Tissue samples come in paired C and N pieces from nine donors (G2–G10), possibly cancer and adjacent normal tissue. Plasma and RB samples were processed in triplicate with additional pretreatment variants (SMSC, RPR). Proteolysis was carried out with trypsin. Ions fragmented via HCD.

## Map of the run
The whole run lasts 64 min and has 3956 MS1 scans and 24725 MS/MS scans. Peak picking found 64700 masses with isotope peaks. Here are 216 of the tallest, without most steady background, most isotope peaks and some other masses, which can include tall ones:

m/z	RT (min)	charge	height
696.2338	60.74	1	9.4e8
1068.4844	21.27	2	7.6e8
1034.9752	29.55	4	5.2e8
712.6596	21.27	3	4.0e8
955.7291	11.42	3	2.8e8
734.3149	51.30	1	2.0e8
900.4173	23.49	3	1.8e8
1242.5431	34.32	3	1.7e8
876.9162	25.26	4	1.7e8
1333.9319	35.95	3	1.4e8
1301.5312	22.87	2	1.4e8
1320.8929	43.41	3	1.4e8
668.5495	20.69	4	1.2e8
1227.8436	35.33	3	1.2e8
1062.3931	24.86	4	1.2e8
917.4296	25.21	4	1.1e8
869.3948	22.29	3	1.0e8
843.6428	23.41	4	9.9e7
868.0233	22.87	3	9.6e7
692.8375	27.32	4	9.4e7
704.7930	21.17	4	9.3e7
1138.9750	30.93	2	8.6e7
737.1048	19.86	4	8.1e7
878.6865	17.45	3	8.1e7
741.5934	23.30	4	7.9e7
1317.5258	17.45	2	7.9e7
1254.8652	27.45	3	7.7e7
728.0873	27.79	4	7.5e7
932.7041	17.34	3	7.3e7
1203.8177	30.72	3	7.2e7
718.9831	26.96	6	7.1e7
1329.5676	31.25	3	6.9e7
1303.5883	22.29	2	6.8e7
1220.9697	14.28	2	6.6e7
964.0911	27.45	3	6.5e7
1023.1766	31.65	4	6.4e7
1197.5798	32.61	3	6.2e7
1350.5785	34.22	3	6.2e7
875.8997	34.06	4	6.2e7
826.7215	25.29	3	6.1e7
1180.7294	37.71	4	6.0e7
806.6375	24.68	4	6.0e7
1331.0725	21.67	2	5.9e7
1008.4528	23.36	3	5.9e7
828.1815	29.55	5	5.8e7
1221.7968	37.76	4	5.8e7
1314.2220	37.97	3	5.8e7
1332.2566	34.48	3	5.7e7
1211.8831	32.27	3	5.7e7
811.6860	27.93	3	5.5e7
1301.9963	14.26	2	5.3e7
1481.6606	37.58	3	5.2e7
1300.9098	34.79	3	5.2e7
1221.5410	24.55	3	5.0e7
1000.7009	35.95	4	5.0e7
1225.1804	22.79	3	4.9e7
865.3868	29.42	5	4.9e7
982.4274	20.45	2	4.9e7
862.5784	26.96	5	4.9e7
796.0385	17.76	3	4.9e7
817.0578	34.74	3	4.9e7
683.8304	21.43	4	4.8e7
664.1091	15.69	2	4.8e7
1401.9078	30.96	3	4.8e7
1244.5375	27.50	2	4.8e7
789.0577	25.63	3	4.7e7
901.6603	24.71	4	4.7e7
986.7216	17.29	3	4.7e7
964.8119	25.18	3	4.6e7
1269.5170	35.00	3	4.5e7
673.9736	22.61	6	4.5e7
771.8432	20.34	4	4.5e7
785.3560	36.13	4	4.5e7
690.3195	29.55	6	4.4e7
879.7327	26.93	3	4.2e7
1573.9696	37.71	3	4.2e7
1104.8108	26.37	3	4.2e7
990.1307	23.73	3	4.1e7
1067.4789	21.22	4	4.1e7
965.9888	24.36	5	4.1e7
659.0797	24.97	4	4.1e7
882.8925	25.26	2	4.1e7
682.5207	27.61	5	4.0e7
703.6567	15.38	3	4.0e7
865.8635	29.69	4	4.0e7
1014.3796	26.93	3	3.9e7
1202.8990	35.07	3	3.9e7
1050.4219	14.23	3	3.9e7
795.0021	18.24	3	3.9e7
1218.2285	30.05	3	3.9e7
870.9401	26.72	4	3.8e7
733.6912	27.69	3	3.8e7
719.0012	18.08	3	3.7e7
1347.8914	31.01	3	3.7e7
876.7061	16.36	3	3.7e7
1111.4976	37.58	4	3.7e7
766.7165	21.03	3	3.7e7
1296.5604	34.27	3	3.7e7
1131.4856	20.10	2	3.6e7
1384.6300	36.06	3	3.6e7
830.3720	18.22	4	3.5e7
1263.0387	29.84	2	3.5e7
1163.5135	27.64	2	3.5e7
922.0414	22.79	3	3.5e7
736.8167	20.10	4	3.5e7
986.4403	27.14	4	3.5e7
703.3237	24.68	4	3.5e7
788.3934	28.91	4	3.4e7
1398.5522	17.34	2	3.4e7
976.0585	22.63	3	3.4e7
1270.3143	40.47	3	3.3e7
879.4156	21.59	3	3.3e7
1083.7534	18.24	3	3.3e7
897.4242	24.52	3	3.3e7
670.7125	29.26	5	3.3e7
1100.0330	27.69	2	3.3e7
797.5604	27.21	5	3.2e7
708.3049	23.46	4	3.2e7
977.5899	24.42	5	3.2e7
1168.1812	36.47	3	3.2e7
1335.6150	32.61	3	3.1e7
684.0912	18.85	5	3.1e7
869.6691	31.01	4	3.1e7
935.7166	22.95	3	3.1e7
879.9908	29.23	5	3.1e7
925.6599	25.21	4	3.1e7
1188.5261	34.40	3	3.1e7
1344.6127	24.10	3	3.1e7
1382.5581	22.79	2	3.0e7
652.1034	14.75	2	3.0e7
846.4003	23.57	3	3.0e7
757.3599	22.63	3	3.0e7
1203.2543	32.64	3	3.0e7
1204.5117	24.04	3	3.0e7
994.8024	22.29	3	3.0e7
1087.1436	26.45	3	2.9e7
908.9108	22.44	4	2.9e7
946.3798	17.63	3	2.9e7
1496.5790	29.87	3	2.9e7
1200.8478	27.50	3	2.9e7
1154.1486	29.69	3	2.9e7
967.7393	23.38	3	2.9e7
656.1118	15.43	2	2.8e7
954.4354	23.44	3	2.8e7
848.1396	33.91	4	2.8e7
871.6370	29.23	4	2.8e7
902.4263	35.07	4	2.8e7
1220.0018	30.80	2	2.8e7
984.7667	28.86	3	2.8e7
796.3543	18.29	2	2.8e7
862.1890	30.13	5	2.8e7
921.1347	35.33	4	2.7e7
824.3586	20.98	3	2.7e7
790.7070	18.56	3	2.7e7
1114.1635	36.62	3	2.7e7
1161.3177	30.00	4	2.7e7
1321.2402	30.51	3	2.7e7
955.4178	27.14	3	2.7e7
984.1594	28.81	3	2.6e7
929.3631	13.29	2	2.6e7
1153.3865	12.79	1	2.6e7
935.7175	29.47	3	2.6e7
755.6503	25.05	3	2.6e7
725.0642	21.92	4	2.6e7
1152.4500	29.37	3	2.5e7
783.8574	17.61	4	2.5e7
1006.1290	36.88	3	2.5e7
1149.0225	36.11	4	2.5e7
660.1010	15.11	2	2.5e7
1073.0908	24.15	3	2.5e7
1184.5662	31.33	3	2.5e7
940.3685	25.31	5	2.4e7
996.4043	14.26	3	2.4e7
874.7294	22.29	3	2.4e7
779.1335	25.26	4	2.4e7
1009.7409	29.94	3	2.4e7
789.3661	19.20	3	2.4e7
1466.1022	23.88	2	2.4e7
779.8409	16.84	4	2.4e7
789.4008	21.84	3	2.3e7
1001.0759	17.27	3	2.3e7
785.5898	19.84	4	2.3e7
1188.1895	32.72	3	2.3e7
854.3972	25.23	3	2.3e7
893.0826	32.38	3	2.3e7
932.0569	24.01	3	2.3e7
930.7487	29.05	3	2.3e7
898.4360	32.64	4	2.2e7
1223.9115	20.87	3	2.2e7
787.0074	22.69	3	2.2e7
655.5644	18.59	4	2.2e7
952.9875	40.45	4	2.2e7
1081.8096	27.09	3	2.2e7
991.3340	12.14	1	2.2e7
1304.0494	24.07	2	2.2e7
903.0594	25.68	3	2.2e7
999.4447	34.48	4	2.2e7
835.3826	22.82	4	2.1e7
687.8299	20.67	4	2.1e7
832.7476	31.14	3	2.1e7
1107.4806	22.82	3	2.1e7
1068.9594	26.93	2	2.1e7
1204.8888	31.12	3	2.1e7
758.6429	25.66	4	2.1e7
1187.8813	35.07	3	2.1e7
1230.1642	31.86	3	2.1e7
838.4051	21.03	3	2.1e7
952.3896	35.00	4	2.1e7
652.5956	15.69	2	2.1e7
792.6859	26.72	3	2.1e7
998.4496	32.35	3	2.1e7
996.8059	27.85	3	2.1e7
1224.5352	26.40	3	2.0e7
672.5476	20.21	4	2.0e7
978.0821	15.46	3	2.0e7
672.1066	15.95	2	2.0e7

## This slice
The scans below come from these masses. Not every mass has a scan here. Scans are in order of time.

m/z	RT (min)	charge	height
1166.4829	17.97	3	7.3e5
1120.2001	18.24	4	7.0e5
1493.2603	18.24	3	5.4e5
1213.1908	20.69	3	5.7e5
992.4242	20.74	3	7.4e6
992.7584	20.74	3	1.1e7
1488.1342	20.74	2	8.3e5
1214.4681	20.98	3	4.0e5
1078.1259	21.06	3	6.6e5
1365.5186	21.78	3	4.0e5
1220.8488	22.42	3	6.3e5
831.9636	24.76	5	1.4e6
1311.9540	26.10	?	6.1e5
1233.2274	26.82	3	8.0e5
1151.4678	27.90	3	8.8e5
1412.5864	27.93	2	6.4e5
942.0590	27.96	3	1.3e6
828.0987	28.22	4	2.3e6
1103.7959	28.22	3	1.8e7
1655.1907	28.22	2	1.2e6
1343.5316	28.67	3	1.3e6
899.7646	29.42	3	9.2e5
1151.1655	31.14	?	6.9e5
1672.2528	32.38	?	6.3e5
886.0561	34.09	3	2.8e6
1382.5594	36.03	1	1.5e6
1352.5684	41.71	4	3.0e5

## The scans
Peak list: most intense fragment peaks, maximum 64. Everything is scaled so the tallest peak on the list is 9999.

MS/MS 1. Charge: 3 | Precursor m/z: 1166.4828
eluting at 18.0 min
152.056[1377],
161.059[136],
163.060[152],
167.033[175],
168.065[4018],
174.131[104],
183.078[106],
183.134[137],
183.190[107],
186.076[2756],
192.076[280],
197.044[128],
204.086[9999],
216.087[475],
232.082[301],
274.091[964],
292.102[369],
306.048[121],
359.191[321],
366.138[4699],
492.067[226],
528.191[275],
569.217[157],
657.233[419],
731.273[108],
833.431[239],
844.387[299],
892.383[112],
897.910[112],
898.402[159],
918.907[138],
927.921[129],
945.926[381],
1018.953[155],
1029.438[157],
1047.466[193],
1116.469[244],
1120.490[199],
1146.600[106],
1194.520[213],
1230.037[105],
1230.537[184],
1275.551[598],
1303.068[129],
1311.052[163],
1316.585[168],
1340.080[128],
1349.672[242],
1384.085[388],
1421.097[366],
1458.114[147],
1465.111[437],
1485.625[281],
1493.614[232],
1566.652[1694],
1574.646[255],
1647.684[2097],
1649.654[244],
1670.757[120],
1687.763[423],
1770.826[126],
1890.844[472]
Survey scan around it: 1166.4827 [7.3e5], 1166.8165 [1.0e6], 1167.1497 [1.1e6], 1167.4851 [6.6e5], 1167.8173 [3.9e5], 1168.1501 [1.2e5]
Peptide: NASVSISHNSC[+57.0215]TAPDK, glycosylated (about 1810 Da of glycan, composition uncertain)
Confidence: very likely
Fragment matches:
359.191	y3 +PDK
892.383	y8
1029.438	y9 +H
1116.469	y10 +S
1316.585	y12 +SI
168.065	HexNAc-2H2O oxonium
186.076	HexNAc-H2O oxonium
204.086	HexNAc oxonium
366.138	HexHexNAc oxonium
528.191	Hex2HexNAc oxonium
844.387	Y0++
945.926	Y1++
1018.953	Y1+Fuc++
1047.466	Y2++
1120.490	Y2+Fuc++
1687.763	Y0
1890.844	Y1

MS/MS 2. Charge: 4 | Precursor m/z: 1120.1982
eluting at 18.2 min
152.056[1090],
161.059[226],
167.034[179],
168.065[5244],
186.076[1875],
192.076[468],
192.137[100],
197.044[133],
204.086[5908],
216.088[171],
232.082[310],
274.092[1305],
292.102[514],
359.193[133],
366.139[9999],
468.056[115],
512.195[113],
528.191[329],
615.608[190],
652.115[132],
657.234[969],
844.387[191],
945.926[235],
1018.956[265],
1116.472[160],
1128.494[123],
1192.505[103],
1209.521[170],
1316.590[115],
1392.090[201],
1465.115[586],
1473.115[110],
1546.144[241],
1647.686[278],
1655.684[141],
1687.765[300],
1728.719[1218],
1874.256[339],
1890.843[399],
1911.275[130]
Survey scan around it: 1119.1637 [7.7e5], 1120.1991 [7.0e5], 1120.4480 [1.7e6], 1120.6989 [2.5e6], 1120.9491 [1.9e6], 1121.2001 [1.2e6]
Peptide: NASVSISHNSC[+57.0215]TAPDK and an N-glycan of composition HexNAc6Hex7Fuc1NeuAc1 (+2789.999 Da), position not fixed by the fragments
Confidence: very likely
Fragment matches:
359.193	y3 +PDK
1116.472	y10
1316.590	y12 +SI
168.065	HexNAc-2H2O oxonium
186.076	HexNAc-H2O oxonium
204.086	HexNAc oxonium
274.092	NeuAc-H2O oxonium
292.102	NeuAc oxonium
366.139	HexHexNAc oxonium
512.195	HexHexNAcFuc oxonium
528.191	Hex2HexNAc oxonium
657.234	HexHexNAcNeuAc oxonium
844.387	Y0++
945.926	Y1++
1018.956	Y1+Fuc++
1128.494	Y3++
1209.521	Y4++
1687.765	Y0
1890.843	Y1

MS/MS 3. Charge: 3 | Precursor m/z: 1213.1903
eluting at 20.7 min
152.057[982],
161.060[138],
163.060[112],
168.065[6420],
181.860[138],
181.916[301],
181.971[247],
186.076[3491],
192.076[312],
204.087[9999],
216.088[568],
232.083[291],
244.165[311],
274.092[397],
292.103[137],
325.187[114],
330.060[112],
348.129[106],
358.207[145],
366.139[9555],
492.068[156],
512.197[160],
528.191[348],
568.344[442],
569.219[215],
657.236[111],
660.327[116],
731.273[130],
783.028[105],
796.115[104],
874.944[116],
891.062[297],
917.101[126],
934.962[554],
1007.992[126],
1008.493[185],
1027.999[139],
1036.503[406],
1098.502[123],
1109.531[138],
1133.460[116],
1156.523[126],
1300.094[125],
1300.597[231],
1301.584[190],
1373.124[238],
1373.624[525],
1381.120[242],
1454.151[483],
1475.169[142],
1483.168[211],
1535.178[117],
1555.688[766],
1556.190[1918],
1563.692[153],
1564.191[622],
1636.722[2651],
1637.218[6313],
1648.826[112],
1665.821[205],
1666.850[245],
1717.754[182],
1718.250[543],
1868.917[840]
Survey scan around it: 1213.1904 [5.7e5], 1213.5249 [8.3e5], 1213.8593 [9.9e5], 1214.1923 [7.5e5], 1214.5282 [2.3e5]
Peptide: VTGLNC[+57.0215]TTNHPINPK with an N-glycan of about 1972 Da, composition not settled
Confidence: very likely
Fragment matches:
244.165	y2 +PK
358.207	y3 +N
568.344	y5 +PI
1098.502	b10
168.065	HexNAc-2H2O oxonium
186.076	HexNAc-H2O oxonium
204.087	HexNAc oxonium
366.139	HexHexNAc oxonium
512.197	HexHexNAcFuc oxonium
528.191	Hex2HexNAc oxonium
934.962	Y1++
1007.992	Y1+Fuc++
1036.503	Y2++
1109.531	Y2+Fuc++
1665.821	Y0
1868.917	Y1
325.187	int(PIN)
1008.493	Y1+Fuc++ M+1

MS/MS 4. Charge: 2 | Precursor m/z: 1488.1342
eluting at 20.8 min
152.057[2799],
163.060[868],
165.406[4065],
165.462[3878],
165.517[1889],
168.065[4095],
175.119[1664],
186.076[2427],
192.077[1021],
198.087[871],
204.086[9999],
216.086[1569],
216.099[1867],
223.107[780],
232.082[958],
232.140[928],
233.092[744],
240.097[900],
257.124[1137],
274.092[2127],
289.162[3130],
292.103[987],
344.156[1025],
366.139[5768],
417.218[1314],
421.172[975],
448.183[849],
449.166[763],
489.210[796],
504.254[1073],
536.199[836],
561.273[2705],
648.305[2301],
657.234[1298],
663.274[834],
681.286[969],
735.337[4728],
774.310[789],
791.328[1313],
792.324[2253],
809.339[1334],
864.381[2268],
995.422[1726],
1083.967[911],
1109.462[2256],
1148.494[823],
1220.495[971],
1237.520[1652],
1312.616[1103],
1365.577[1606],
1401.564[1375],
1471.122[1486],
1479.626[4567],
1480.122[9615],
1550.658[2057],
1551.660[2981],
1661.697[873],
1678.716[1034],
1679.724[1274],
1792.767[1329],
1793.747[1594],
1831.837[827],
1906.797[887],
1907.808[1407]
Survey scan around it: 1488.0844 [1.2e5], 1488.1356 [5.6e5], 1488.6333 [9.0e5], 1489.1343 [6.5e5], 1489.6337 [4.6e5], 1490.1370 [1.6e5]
Peptide: QSSYSQQPYNNQGQQQNMESSGSQGGR
Confidence: near certain
Fragment matches:
175.119	y1 +R
232.140	y2 +G
289.162	y3 +G
417.218	y4 +Q
504.254	y5 +S
561.273	y6 +G
648.305	y7 +S
735.337	y8 +S
864.381	y9 +E
995.422	y10 +M
1109.462	y11 +N
1237.520	y12 +Q
1365.577	y13 +Q
1550.658	y15 +GQ
1678.716	y16 +Q
1792.767	y17 +N
1906.797	y18 +N
1083.967	y20++ +PY
216.099	b2 +QS
681.286	b6
809.339	b7 +Q
1220.495	y12-NH3
1661.697	y16-NH3
198.087	b2-H2O
448.183	b4-H2O
449.166	b4-NH3
536.199	b5-NH3
663.274	b6-H2O
791.328	b7-H2O
1479.626	p-NH3++
257.124	int(QQ)
344.156	int(SQQ)
489.210	int(PYNN)
1480.122	p-NH3++ M+1
1551.660	y15 M+1
1679.724	y16 M+1
1907.808	y18 M+1

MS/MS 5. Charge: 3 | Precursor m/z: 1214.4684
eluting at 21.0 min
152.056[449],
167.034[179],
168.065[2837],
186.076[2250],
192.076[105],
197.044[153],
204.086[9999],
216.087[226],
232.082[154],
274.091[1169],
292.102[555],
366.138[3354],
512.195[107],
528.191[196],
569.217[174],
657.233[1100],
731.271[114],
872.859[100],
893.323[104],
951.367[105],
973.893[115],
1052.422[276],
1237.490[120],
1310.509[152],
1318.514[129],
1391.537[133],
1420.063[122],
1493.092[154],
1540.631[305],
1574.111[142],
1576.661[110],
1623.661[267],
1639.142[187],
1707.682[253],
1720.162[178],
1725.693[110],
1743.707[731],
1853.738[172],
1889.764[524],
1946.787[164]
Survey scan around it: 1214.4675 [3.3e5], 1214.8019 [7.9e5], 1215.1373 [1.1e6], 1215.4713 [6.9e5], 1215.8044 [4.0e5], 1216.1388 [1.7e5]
Peptide: unassigned

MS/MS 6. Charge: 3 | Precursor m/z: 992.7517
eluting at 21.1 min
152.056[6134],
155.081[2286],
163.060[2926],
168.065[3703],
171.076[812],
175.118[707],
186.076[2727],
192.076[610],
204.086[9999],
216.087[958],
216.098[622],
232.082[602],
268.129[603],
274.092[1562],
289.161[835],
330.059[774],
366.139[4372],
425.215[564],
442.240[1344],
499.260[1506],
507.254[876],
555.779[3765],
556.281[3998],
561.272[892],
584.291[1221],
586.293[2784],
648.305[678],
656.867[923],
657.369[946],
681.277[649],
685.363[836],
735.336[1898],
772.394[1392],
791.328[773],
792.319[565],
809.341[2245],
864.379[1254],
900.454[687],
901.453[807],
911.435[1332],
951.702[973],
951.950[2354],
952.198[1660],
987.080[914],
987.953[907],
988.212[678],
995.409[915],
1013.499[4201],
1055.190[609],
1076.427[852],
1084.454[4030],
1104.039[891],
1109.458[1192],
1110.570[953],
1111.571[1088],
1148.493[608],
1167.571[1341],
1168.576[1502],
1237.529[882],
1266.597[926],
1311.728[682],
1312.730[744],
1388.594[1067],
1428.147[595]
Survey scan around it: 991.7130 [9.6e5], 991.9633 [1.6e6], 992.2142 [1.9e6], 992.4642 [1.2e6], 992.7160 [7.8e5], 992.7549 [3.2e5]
Peptide: QSSYSQQPYNN[+0.9840]QGQQQNMESSGSQGGR
Confidence: toss-up
Next best: QSSYSQQPYN[+0.9840]NQGQQQNMESSGSQGGR (long shot); QSSYSQQPYNNQGQQ[+0.9840]QNMESSGSQGGR (long shot)
Too few site-determining ions to place the modification firmly.
Fragment matches (top candidate):
175.118	y1 +R
289.161	y3 +GG
561.272	y6 +GSQ
648.305	y7 +S
735.336	y8 +S
864.379	y9 +E
995.409	y10 +M
1109.458	y11 +N
1237.529	y12 +Q
1084.454	y20++
1148.493	y21++ +Q
216.098	b2 +QS
681.277	b6
809.341	b7 +Q
791.328	b7-H2O
792.319	b7-NH3
987.080	p-NH3+++

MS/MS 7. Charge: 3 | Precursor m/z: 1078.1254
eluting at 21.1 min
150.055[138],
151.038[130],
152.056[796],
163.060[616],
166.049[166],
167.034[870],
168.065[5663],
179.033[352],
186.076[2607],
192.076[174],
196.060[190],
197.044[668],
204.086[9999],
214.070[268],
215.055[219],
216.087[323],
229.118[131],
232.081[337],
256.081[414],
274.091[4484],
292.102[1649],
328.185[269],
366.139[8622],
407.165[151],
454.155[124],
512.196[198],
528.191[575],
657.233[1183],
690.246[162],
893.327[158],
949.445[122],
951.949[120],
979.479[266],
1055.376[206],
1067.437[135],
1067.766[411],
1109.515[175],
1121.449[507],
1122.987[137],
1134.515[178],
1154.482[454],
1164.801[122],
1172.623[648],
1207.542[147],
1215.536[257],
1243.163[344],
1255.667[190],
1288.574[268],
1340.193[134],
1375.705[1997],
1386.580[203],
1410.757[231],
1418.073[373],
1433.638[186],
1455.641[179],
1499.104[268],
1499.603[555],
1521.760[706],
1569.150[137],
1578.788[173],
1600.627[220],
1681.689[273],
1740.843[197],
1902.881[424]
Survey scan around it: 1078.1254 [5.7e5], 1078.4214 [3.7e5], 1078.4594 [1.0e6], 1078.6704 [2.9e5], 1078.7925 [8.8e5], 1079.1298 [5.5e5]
Peptide: DLVVQQAGTN[+2059.7349]K
Confidence: very likely
Fragment matches:
229.118	b2 +DL
328.185	b3 +V
168.065	HexNAc-2H2O oxonium
186.076	HexNAc-H2O oxonium
204.086	HexNAc oxonium
274.091	NeuAc-H2O oxonium
292.102	NeuAc oxonium
366.139	HexHexNAc oxonium
512.196	HexHexNAcFuc oxonium
528.191	Hex2HexNAc oxonium
657.233	HexHexNAcNeuAc oxonium
951.949	Y4++
1172.623	Y0
1375.705	Y1
1521.760	Y1+Fuc
1578.788	Y2
1740.843	Y3
1902.881	Y4

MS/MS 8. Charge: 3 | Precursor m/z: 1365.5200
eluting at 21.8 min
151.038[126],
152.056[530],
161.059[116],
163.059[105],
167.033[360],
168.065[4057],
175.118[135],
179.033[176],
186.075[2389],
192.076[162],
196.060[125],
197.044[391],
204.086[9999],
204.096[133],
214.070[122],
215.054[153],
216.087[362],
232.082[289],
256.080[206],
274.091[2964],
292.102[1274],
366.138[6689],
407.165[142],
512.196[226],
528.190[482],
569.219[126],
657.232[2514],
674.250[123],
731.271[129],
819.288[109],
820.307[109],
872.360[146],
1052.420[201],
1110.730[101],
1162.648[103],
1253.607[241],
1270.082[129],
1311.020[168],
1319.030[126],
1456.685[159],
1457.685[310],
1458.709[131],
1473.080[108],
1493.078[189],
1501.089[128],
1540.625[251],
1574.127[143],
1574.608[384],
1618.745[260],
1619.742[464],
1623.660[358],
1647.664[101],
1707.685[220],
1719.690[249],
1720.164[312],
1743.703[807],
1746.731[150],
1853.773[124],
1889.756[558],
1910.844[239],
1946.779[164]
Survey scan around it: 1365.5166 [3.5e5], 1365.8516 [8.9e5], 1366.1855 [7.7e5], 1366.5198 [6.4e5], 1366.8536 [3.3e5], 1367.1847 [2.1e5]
Peptide: no peptide assigned

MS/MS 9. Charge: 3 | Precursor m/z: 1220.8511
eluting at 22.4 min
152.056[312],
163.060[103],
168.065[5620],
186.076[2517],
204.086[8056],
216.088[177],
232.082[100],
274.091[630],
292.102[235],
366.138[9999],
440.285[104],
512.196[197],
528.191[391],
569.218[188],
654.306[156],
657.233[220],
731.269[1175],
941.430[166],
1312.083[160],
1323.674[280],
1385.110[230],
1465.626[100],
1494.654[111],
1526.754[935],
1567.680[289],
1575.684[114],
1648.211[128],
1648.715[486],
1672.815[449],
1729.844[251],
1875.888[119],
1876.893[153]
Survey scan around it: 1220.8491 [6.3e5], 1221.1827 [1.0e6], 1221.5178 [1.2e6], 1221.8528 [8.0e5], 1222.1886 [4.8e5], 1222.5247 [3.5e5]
Peptide: no confident match

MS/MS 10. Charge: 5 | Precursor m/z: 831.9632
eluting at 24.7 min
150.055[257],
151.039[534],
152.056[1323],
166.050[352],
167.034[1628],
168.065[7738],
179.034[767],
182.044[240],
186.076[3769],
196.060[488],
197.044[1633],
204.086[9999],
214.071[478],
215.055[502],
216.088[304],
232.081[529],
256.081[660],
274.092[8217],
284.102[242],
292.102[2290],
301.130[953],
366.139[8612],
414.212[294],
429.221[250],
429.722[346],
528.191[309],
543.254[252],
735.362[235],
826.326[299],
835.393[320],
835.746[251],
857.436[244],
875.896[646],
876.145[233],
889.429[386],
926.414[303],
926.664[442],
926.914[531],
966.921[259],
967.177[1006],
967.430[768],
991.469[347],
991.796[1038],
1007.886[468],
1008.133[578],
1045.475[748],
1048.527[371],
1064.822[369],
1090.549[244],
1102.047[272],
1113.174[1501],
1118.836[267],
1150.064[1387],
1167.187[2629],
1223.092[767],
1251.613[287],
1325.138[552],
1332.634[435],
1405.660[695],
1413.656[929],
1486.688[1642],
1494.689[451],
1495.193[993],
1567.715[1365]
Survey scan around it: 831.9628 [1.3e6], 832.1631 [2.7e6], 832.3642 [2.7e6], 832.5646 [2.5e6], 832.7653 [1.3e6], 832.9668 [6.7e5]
Peptide: unknown

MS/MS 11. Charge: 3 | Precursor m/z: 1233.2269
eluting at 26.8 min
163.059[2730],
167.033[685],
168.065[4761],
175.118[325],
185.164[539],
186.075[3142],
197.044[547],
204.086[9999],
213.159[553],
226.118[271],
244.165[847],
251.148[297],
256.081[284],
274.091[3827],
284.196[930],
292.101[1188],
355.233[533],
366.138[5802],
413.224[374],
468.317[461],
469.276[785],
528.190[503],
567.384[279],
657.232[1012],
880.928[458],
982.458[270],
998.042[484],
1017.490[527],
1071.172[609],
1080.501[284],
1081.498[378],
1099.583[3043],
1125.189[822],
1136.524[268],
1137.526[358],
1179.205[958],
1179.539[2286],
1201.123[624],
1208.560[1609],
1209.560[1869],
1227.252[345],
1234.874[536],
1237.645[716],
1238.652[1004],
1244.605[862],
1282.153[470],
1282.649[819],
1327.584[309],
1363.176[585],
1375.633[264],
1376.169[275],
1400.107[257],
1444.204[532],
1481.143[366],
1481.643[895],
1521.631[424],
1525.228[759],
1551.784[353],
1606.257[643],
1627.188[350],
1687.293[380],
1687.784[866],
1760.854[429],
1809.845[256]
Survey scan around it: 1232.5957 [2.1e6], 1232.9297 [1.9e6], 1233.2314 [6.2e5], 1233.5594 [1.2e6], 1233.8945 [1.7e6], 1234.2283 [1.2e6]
Peptide: LVALAVIDEKNTSVEHTR, glycosylated (about 1703 Da of glycan, composition uncertain)
Confidence: very likely
Fragment matches:
175.118	y1 +R
413.224	y3 +HT
213.159	b2 +LV
284.196	b3 +A
468.317	b5 +LA
567.384	b6 +V
185.164	a2
168.065	HexNAc-2H2O oxonium
186.075	HexNAc-H2O oxonium
204.086	HexNAc oxonium
366.138	HexHexNAc oxonium
528.190	Hex2HexNAc oxonium
998.042	Y0++
1099.583	Y1++
1201.123	Y2++
1282.153	Y3++
1363.176	Y4++
1444.204	Y5++
355.233	int(VALA)
1282.649	Y3++ M+1

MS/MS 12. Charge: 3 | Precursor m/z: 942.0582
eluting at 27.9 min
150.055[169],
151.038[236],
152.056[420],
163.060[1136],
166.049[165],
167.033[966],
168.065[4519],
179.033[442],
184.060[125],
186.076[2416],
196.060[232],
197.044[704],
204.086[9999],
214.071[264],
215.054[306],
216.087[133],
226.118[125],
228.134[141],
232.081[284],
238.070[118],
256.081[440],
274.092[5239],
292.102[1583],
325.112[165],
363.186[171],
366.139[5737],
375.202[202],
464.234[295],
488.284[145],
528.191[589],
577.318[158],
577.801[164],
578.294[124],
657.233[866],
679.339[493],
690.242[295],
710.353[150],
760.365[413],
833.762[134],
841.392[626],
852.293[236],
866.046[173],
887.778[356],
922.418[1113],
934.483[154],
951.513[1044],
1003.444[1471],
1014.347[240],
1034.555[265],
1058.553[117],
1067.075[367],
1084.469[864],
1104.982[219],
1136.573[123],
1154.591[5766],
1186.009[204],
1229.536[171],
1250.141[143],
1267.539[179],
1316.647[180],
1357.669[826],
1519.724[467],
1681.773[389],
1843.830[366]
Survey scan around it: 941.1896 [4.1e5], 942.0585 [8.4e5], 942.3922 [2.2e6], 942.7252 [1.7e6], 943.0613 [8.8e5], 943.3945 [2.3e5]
Peptide: FLN[+1872.6505]LTSEK
Confidence: very likely
Fragment matches:
363.186	y3 +SEK
464.234	y4 +T
577.318	y5 +L
375.202	b3 +FLN
488.284	b4 +L
168.065	HexNAc-2H2O oxonium
186.076	HexNAc-H2O oxonium
204.086	HexNAc oxonium
274.092	NeuAc-H2O oxonium
292.102	NeuAc oxonium
366.139	HexHexNAc oxonium
528.191	Hex2HexNAc oxonium
577.801	Y1++
657.233	HexHexNAcNeuAc oxonium
679.339	Y2++
760.365	Y3++
841.392	Y4++
922.418	Y5++
951.513	Y0
1154.591	Y1
1357.669	Y2
1519.724	Y3
1681.773	Y4
1843.830	Y5
228.134	int(LN)

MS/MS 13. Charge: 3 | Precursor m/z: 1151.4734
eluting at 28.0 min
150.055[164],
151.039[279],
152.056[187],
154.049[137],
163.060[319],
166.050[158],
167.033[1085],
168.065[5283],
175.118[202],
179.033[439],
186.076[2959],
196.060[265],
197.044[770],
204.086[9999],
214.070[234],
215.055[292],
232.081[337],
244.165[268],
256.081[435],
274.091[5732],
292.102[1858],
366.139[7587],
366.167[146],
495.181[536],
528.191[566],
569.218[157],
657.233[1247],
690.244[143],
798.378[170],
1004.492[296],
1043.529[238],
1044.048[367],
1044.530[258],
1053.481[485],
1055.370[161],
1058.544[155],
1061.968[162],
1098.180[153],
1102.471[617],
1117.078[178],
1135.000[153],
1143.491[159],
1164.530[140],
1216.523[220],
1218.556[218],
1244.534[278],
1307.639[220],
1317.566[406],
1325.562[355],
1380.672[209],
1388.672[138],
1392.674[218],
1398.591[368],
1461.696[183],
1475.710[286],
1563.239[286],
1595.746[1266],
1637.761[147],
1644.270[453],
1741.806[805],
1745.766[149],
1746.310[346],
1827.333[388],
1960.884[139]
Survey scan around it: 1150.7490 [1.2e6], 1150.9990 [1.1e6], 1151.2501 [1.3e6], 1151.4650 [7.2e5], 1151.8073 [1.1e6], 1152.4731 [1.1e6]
Peptide: unassigned

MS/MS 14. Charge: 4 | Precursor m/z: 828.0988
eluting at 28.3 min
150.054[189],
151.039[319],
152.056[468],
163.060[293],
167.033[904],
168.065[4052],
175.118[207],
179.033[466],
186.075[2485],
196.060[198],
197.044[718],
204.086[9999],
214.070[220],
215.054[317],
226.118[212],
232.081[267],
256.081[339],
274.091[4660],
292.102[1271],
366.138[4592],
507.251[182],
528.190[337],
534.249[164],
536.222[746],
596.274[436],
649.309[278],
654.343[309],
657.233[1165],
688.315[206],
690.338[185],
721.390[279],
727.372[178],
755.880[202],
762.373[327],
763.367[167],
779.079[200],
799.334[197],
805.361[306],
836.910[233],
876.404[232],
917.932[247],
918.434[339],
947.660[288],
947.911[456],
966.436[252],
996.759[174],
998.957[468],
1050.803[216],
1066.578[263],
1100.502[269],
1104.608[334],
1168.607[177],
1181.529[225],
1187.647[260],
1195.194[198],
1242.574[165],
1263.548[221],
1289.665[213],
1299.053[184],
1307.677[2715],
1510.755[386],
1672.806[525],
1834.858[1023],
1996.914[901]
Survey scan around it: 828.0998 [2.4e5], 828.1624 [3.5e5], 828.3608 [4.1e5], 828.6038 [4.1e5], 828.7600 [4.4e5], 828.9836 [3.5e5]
Peptide: GLNVTLSSTGR carrying about 2205 Da of N-glycan of unsettled composition
Confidence: very likely
Fragment matches:
175.118	y1 +R
507.251	y5
721.390	y7 +TL
168.065	HexNAc-2H2O oxonium
186.075	HexNAc-H2O oxonium
204.086	HexNAc oxonium
274.091	NeuAc-H2O oxonium
292.102	NeuAc oxonium
366.138	HexHexNAc oxonium
528.190	Hex2HexNAc oxonium
654.343	Y1++
657.233	HexHexNAcNeuAc oxonium
755.880	Y2++
836.910	Y3++
917.932	Y4++
998.957	Y5++
1104.608	Y0
1307.677	Y1
1510.755	Y2
1672.806	Y3
1834.858	Y4
1996.914	Y5
918.434	Y4++ M+1

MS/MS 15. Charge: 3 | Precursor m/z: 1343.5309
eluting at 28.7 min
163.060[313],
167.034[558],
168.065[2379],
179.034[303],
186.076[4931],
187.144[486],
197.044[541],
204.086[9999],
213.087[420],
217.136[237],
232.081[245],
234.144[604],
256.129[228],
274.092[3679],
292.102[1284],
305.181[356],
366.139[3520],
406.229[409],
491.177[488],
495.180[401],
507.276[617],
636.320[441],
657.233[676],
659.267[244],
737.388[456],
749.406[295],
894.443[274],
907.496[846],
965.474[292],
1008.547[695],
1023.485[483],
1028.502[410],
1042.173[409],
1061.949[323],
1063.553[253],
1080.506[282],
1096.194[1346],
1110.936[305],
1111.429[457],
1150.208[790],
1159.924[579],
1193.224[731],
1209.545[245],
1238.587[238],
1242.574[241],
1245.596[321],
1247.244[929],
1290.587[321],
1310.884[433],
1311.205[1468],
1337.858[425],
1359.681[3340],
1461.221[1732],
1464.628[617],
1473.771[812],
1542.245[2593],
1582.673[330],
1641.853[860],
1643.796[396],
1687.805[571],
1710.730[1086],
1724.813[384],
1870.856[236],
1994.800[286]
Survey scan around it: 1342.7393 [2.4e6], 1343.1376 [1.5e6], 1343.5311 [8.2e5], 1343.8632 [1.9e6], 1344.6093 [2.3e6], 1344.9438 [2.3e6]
Peptide: TINNQHSVESQDNDQPDYDS[+79.9663]VAS[+79.9663]DEDTDLETTASK
Confidence: toss-up
Next best: TINNQHSVESQDNDQPDY[+79.9663]DSVAS[+79.9663]DEDTDLETTASK (long shot)
Too few site-determining ions to place the modification firmly.
Fragment matches (top candidate):
234.144	y2 +SK
305.181	y3 +A
406.229	y4 +T
507.276	y5 +T
636.320	y6 +E
749.406	y7 +L
965.474	y9 +TD
1080.506	y10 +D
1209.545	y11 +E
1159.924	y20++
894.443	b8
1023.485	b9 +E
1582.673	b14
1710.730	b15 +Q
1464.628	y14-H3PO4
1110.936	y20-H3PO4++
187.144	a2
1337.858	p-NH3+++
1111.429	y20-H3PO4++ M+1

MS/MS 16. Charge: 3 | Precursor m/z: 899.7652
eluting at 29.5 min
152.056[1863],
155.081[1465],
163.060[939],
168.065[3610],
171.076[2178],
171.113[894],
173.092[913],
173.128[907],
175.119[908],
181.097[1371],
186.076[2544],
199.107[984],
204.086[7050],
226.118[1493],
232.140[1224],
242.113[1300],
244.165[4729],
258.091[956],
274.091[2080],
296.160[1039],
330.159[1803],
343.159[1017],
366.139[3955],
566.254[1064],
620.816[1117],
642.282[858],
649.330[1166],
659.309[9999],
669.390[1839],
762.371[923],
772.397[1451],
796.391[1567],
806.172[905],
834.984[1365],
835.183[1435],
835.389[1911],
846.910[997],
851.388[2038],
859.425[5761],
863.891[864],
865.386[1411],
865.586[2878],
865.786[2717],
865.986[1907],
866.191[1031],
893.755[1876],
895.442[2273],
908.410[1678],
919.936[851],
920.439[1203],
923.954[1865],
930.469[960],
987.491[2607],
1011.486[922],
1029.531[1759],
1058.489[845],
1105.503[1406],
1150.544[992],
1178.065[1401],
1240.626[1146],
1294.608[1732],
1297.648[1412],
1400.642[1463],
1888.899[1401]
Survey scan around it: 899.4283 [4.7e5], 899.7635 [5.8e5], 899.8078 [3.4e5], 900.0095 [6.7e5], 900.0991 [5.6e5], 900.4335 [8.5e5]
Peptide: GDIGP[+15.9949]P[+15.9949]GPQGPP[+15.9949]GPQGPNGLSIP[+15.9949]GEQGR
Confidence: long shot
Next best: GDIGPP[+15.9949]GP[+15.9949]QGPP[+15.9949]GPQGPNGLSIP[+15.9949]GEQGR (long shot)
Too few site-determining ions to place the modification firmly.
Fragment matches (top candidate):
175.119	y1 +R
232.140	y2 +G
659.309	y6
330.159	y6++
772.397	y7 +I
859.425	y8 +S
1029.531	y10 +GL
1240.626	y12 +PN
620.816	y12++
1297.648	y13 +G
649.330	y13++
846.910	y17++
895.442	y18++ +P
923.954	y19++ +G
1178.065	y24++
343.159	b4
851.388	b9
908.410	b10 +G
1400.642	b15
642.282	y6-NH3
893.755	p-H2O+++
566.254	int(P[+15.9949]P[+15.9949]GPQG)

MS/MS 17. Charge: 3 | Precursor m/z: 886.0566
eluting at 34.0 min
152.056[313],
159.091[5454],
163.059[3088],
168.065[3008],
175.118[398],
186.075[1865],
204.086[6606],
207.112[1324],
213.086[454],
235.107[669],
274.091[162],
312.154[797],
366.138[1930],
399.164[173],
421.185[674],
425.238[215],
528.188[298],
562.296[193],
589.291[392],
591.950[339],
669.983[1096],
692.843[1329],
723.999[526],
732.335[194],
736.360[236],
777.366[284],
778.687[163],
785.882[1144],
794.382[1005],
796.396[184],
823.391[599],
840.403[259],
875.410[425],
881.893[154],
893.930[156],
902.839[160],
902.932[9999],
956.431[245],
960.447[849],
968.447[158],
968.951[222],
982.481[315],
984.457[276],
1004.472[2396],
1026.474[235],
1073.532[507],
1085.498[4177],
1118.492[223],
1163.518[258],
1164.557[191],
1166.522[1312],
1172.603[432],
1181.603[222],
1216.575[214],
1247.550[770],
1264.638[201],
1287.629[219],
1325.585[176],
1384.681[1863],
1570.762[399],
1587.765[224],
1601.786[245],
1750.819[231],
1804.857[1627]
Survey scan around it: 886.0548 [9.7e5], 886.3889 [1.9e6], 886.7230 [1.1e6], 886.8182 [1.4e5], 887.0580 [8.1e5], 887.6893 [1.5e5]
Peptide: AYWPDVIHSFPN[+1054.3700]R
Confidence: very likely
Fragment matches:
175.118	y1 +R
1181.603	y10
235.107	b2 +AY
421.185	b3 +W
732.335	b6 +PDV
982.481	b8 +IH
1216.575	b10 +SF
207.112	a2
168.065	HexNAc-2H2O oxonium
186.075	HexNAc-H2O oxonium
204.086	HexNAc oxonium
366.138	HexHexNAc oxonium
528.188	Hex2HexNAc oxonium
669.983	Y2+++
723.999	Y3+++
902.932	Y1++
1004.472	Y2++
1085.498	Y3++
1166.522	Y4++
1247.550	Y5++
1601.786	Y0
1804.857	Y1
213.086	int(PD)
312.154	int(PDV)
399.164	int(WPD)
425.238	int(PDVI)
562.296	int(PDVIH)
159.091	W immonium

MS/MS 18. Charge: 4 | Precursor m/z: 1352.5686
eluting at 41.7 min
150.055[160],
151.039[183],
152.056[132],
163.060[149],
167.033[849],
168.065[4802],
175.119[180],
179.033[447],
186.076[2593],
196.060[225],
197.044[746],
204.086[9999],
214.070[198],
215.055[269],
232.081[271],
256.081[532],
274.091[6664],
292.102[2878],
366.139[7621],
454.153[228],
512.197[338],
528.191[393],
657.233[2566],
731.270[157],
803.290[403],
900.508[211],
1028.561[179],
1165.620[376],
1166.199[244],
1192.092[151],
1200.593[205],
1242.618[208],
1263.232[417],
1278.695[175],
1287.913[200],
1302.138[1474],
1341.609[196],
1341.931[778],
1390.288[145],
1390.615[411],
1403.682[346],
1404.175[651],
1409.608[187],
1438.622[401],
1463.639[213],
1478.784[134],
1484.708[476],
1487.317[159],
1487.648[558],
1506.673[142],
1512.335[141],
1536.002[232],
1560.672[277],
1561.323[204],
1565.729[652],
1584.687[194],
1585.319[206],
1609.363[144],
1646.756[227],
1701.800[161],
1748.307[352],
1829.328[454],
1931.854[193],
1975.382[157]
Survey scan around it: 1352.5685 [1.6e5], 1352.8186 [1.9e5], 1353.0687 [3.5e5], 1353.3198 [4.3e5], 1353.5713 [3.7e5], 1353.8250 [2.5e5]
Peptide: FN[+3007.0580]LTETSEAEIHQSFQHLLR
Confidence: very likely
Fragment matches:
175.119	y1 +R
900.508	y7
1028.561	y8 +Q
1165.620	y9 +H
1278.695	y10 +I
1478.784	y12 +AE
168.065	HexNAc-2H2O oxonium
186.076	HexNAc-H2O oxonium
204.086	HexNAc oxonium
274.091	NeuAc-H2O oxonium
292.102	NeuAc oxonium
366.139	HexHexNAc oxonium
512.197	HexHexNAcFuc oxonium
528.191	Hex2HexNAc oxonium
657.233	HexHexNAcNeuAc oxonium
1200.593	Y0++
1302.138	Y1++
1403.682	Y2++
1484.708	Y3++
1565.729	Y4++
1646.756	Y5++
1404.175	Y2++ M+1

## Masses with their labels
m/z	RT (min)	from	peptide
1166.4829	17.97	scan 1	NASVSISHNSC[+57.0215]TAPDK plus an N-glycan near 1810 Da; its composition is open
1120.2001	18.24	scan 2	NASVSISHNSC[+57.0215]TAPDK with an N-glycan of composition HexNAc6Hex7Fuc1NeuAc1 (+2789.999 Da) (unlocalised)
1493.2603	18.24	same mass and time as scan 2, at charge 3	NASVSISHNSC[+57.0215]TAPDK with an N-glycan of composition HexNAc6Hex7Fuc1NeuAc1 (+2789.999 Da); the site is not settled
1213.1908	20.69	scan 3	VTGLNC[+57.0215]TTNHPINPK plus an N-glycan near 1972 Da; its composition is open
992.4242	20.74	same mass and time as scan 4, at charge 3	QSSYSQQPYNNQGQQQNMESSGSQGGR
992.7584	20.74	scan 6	QSSYSQQPYNN[+0.9840]QGQQQNMESSGSQGGR (only a guess)
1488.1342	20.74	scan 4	QSSYSQQPYNNQGQQQNMESSGSQGGR
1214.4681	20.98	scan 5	unlabelled
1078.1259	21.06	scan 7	DLVVQQAGTN[+2059.7349]K
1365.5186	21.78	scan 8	unlabelled
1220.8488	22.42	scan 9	unlabelled
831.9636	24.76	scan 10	unlabelled
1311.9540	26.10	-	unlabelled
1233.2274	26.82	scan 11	LVALAVIDEKNTSVEHTR with an N-glycan of about 1703 Da, composition not settled
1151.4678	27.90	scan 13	unlabelled
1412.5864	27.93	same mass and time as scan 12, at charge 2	FLN[+1872.6505]LTSEK
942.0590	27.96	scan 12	FLN[+1872.6505]LTSEK
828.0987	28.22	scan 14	GLNVTLSSTGR, glycosylated (about 2205 Da of glycan, composition uncertain)
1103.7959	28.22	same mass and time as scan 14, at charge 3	GLNVTLSSTGR plus an N-glycan near 2205 Da; its composition is open
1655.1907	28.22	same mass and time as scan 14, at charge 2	GLNVTLSSTGR with an N-glycan of about 2205 Da, composition not settled
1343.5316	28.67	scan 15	TINNQHSVESQDNDQPDYDS[+79.9663]VAS[+79.9663]DEDTDLETTASK (site uncertain)
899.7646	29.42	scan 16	GDIGP[+15.9949]P[+15.9949]GPQGPP[+15.9949]GPQGPNGLSIP[+15.9949]GEQGR (only a guess)
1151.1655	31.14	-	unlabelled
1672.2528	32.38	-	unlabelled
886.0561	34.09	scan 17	AYWPDVIHSFPN[+1054.3700]R
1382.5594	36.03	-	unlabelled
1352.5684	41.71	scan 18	FN[+3007.0580]LTETSEAEIHQSFQHLLR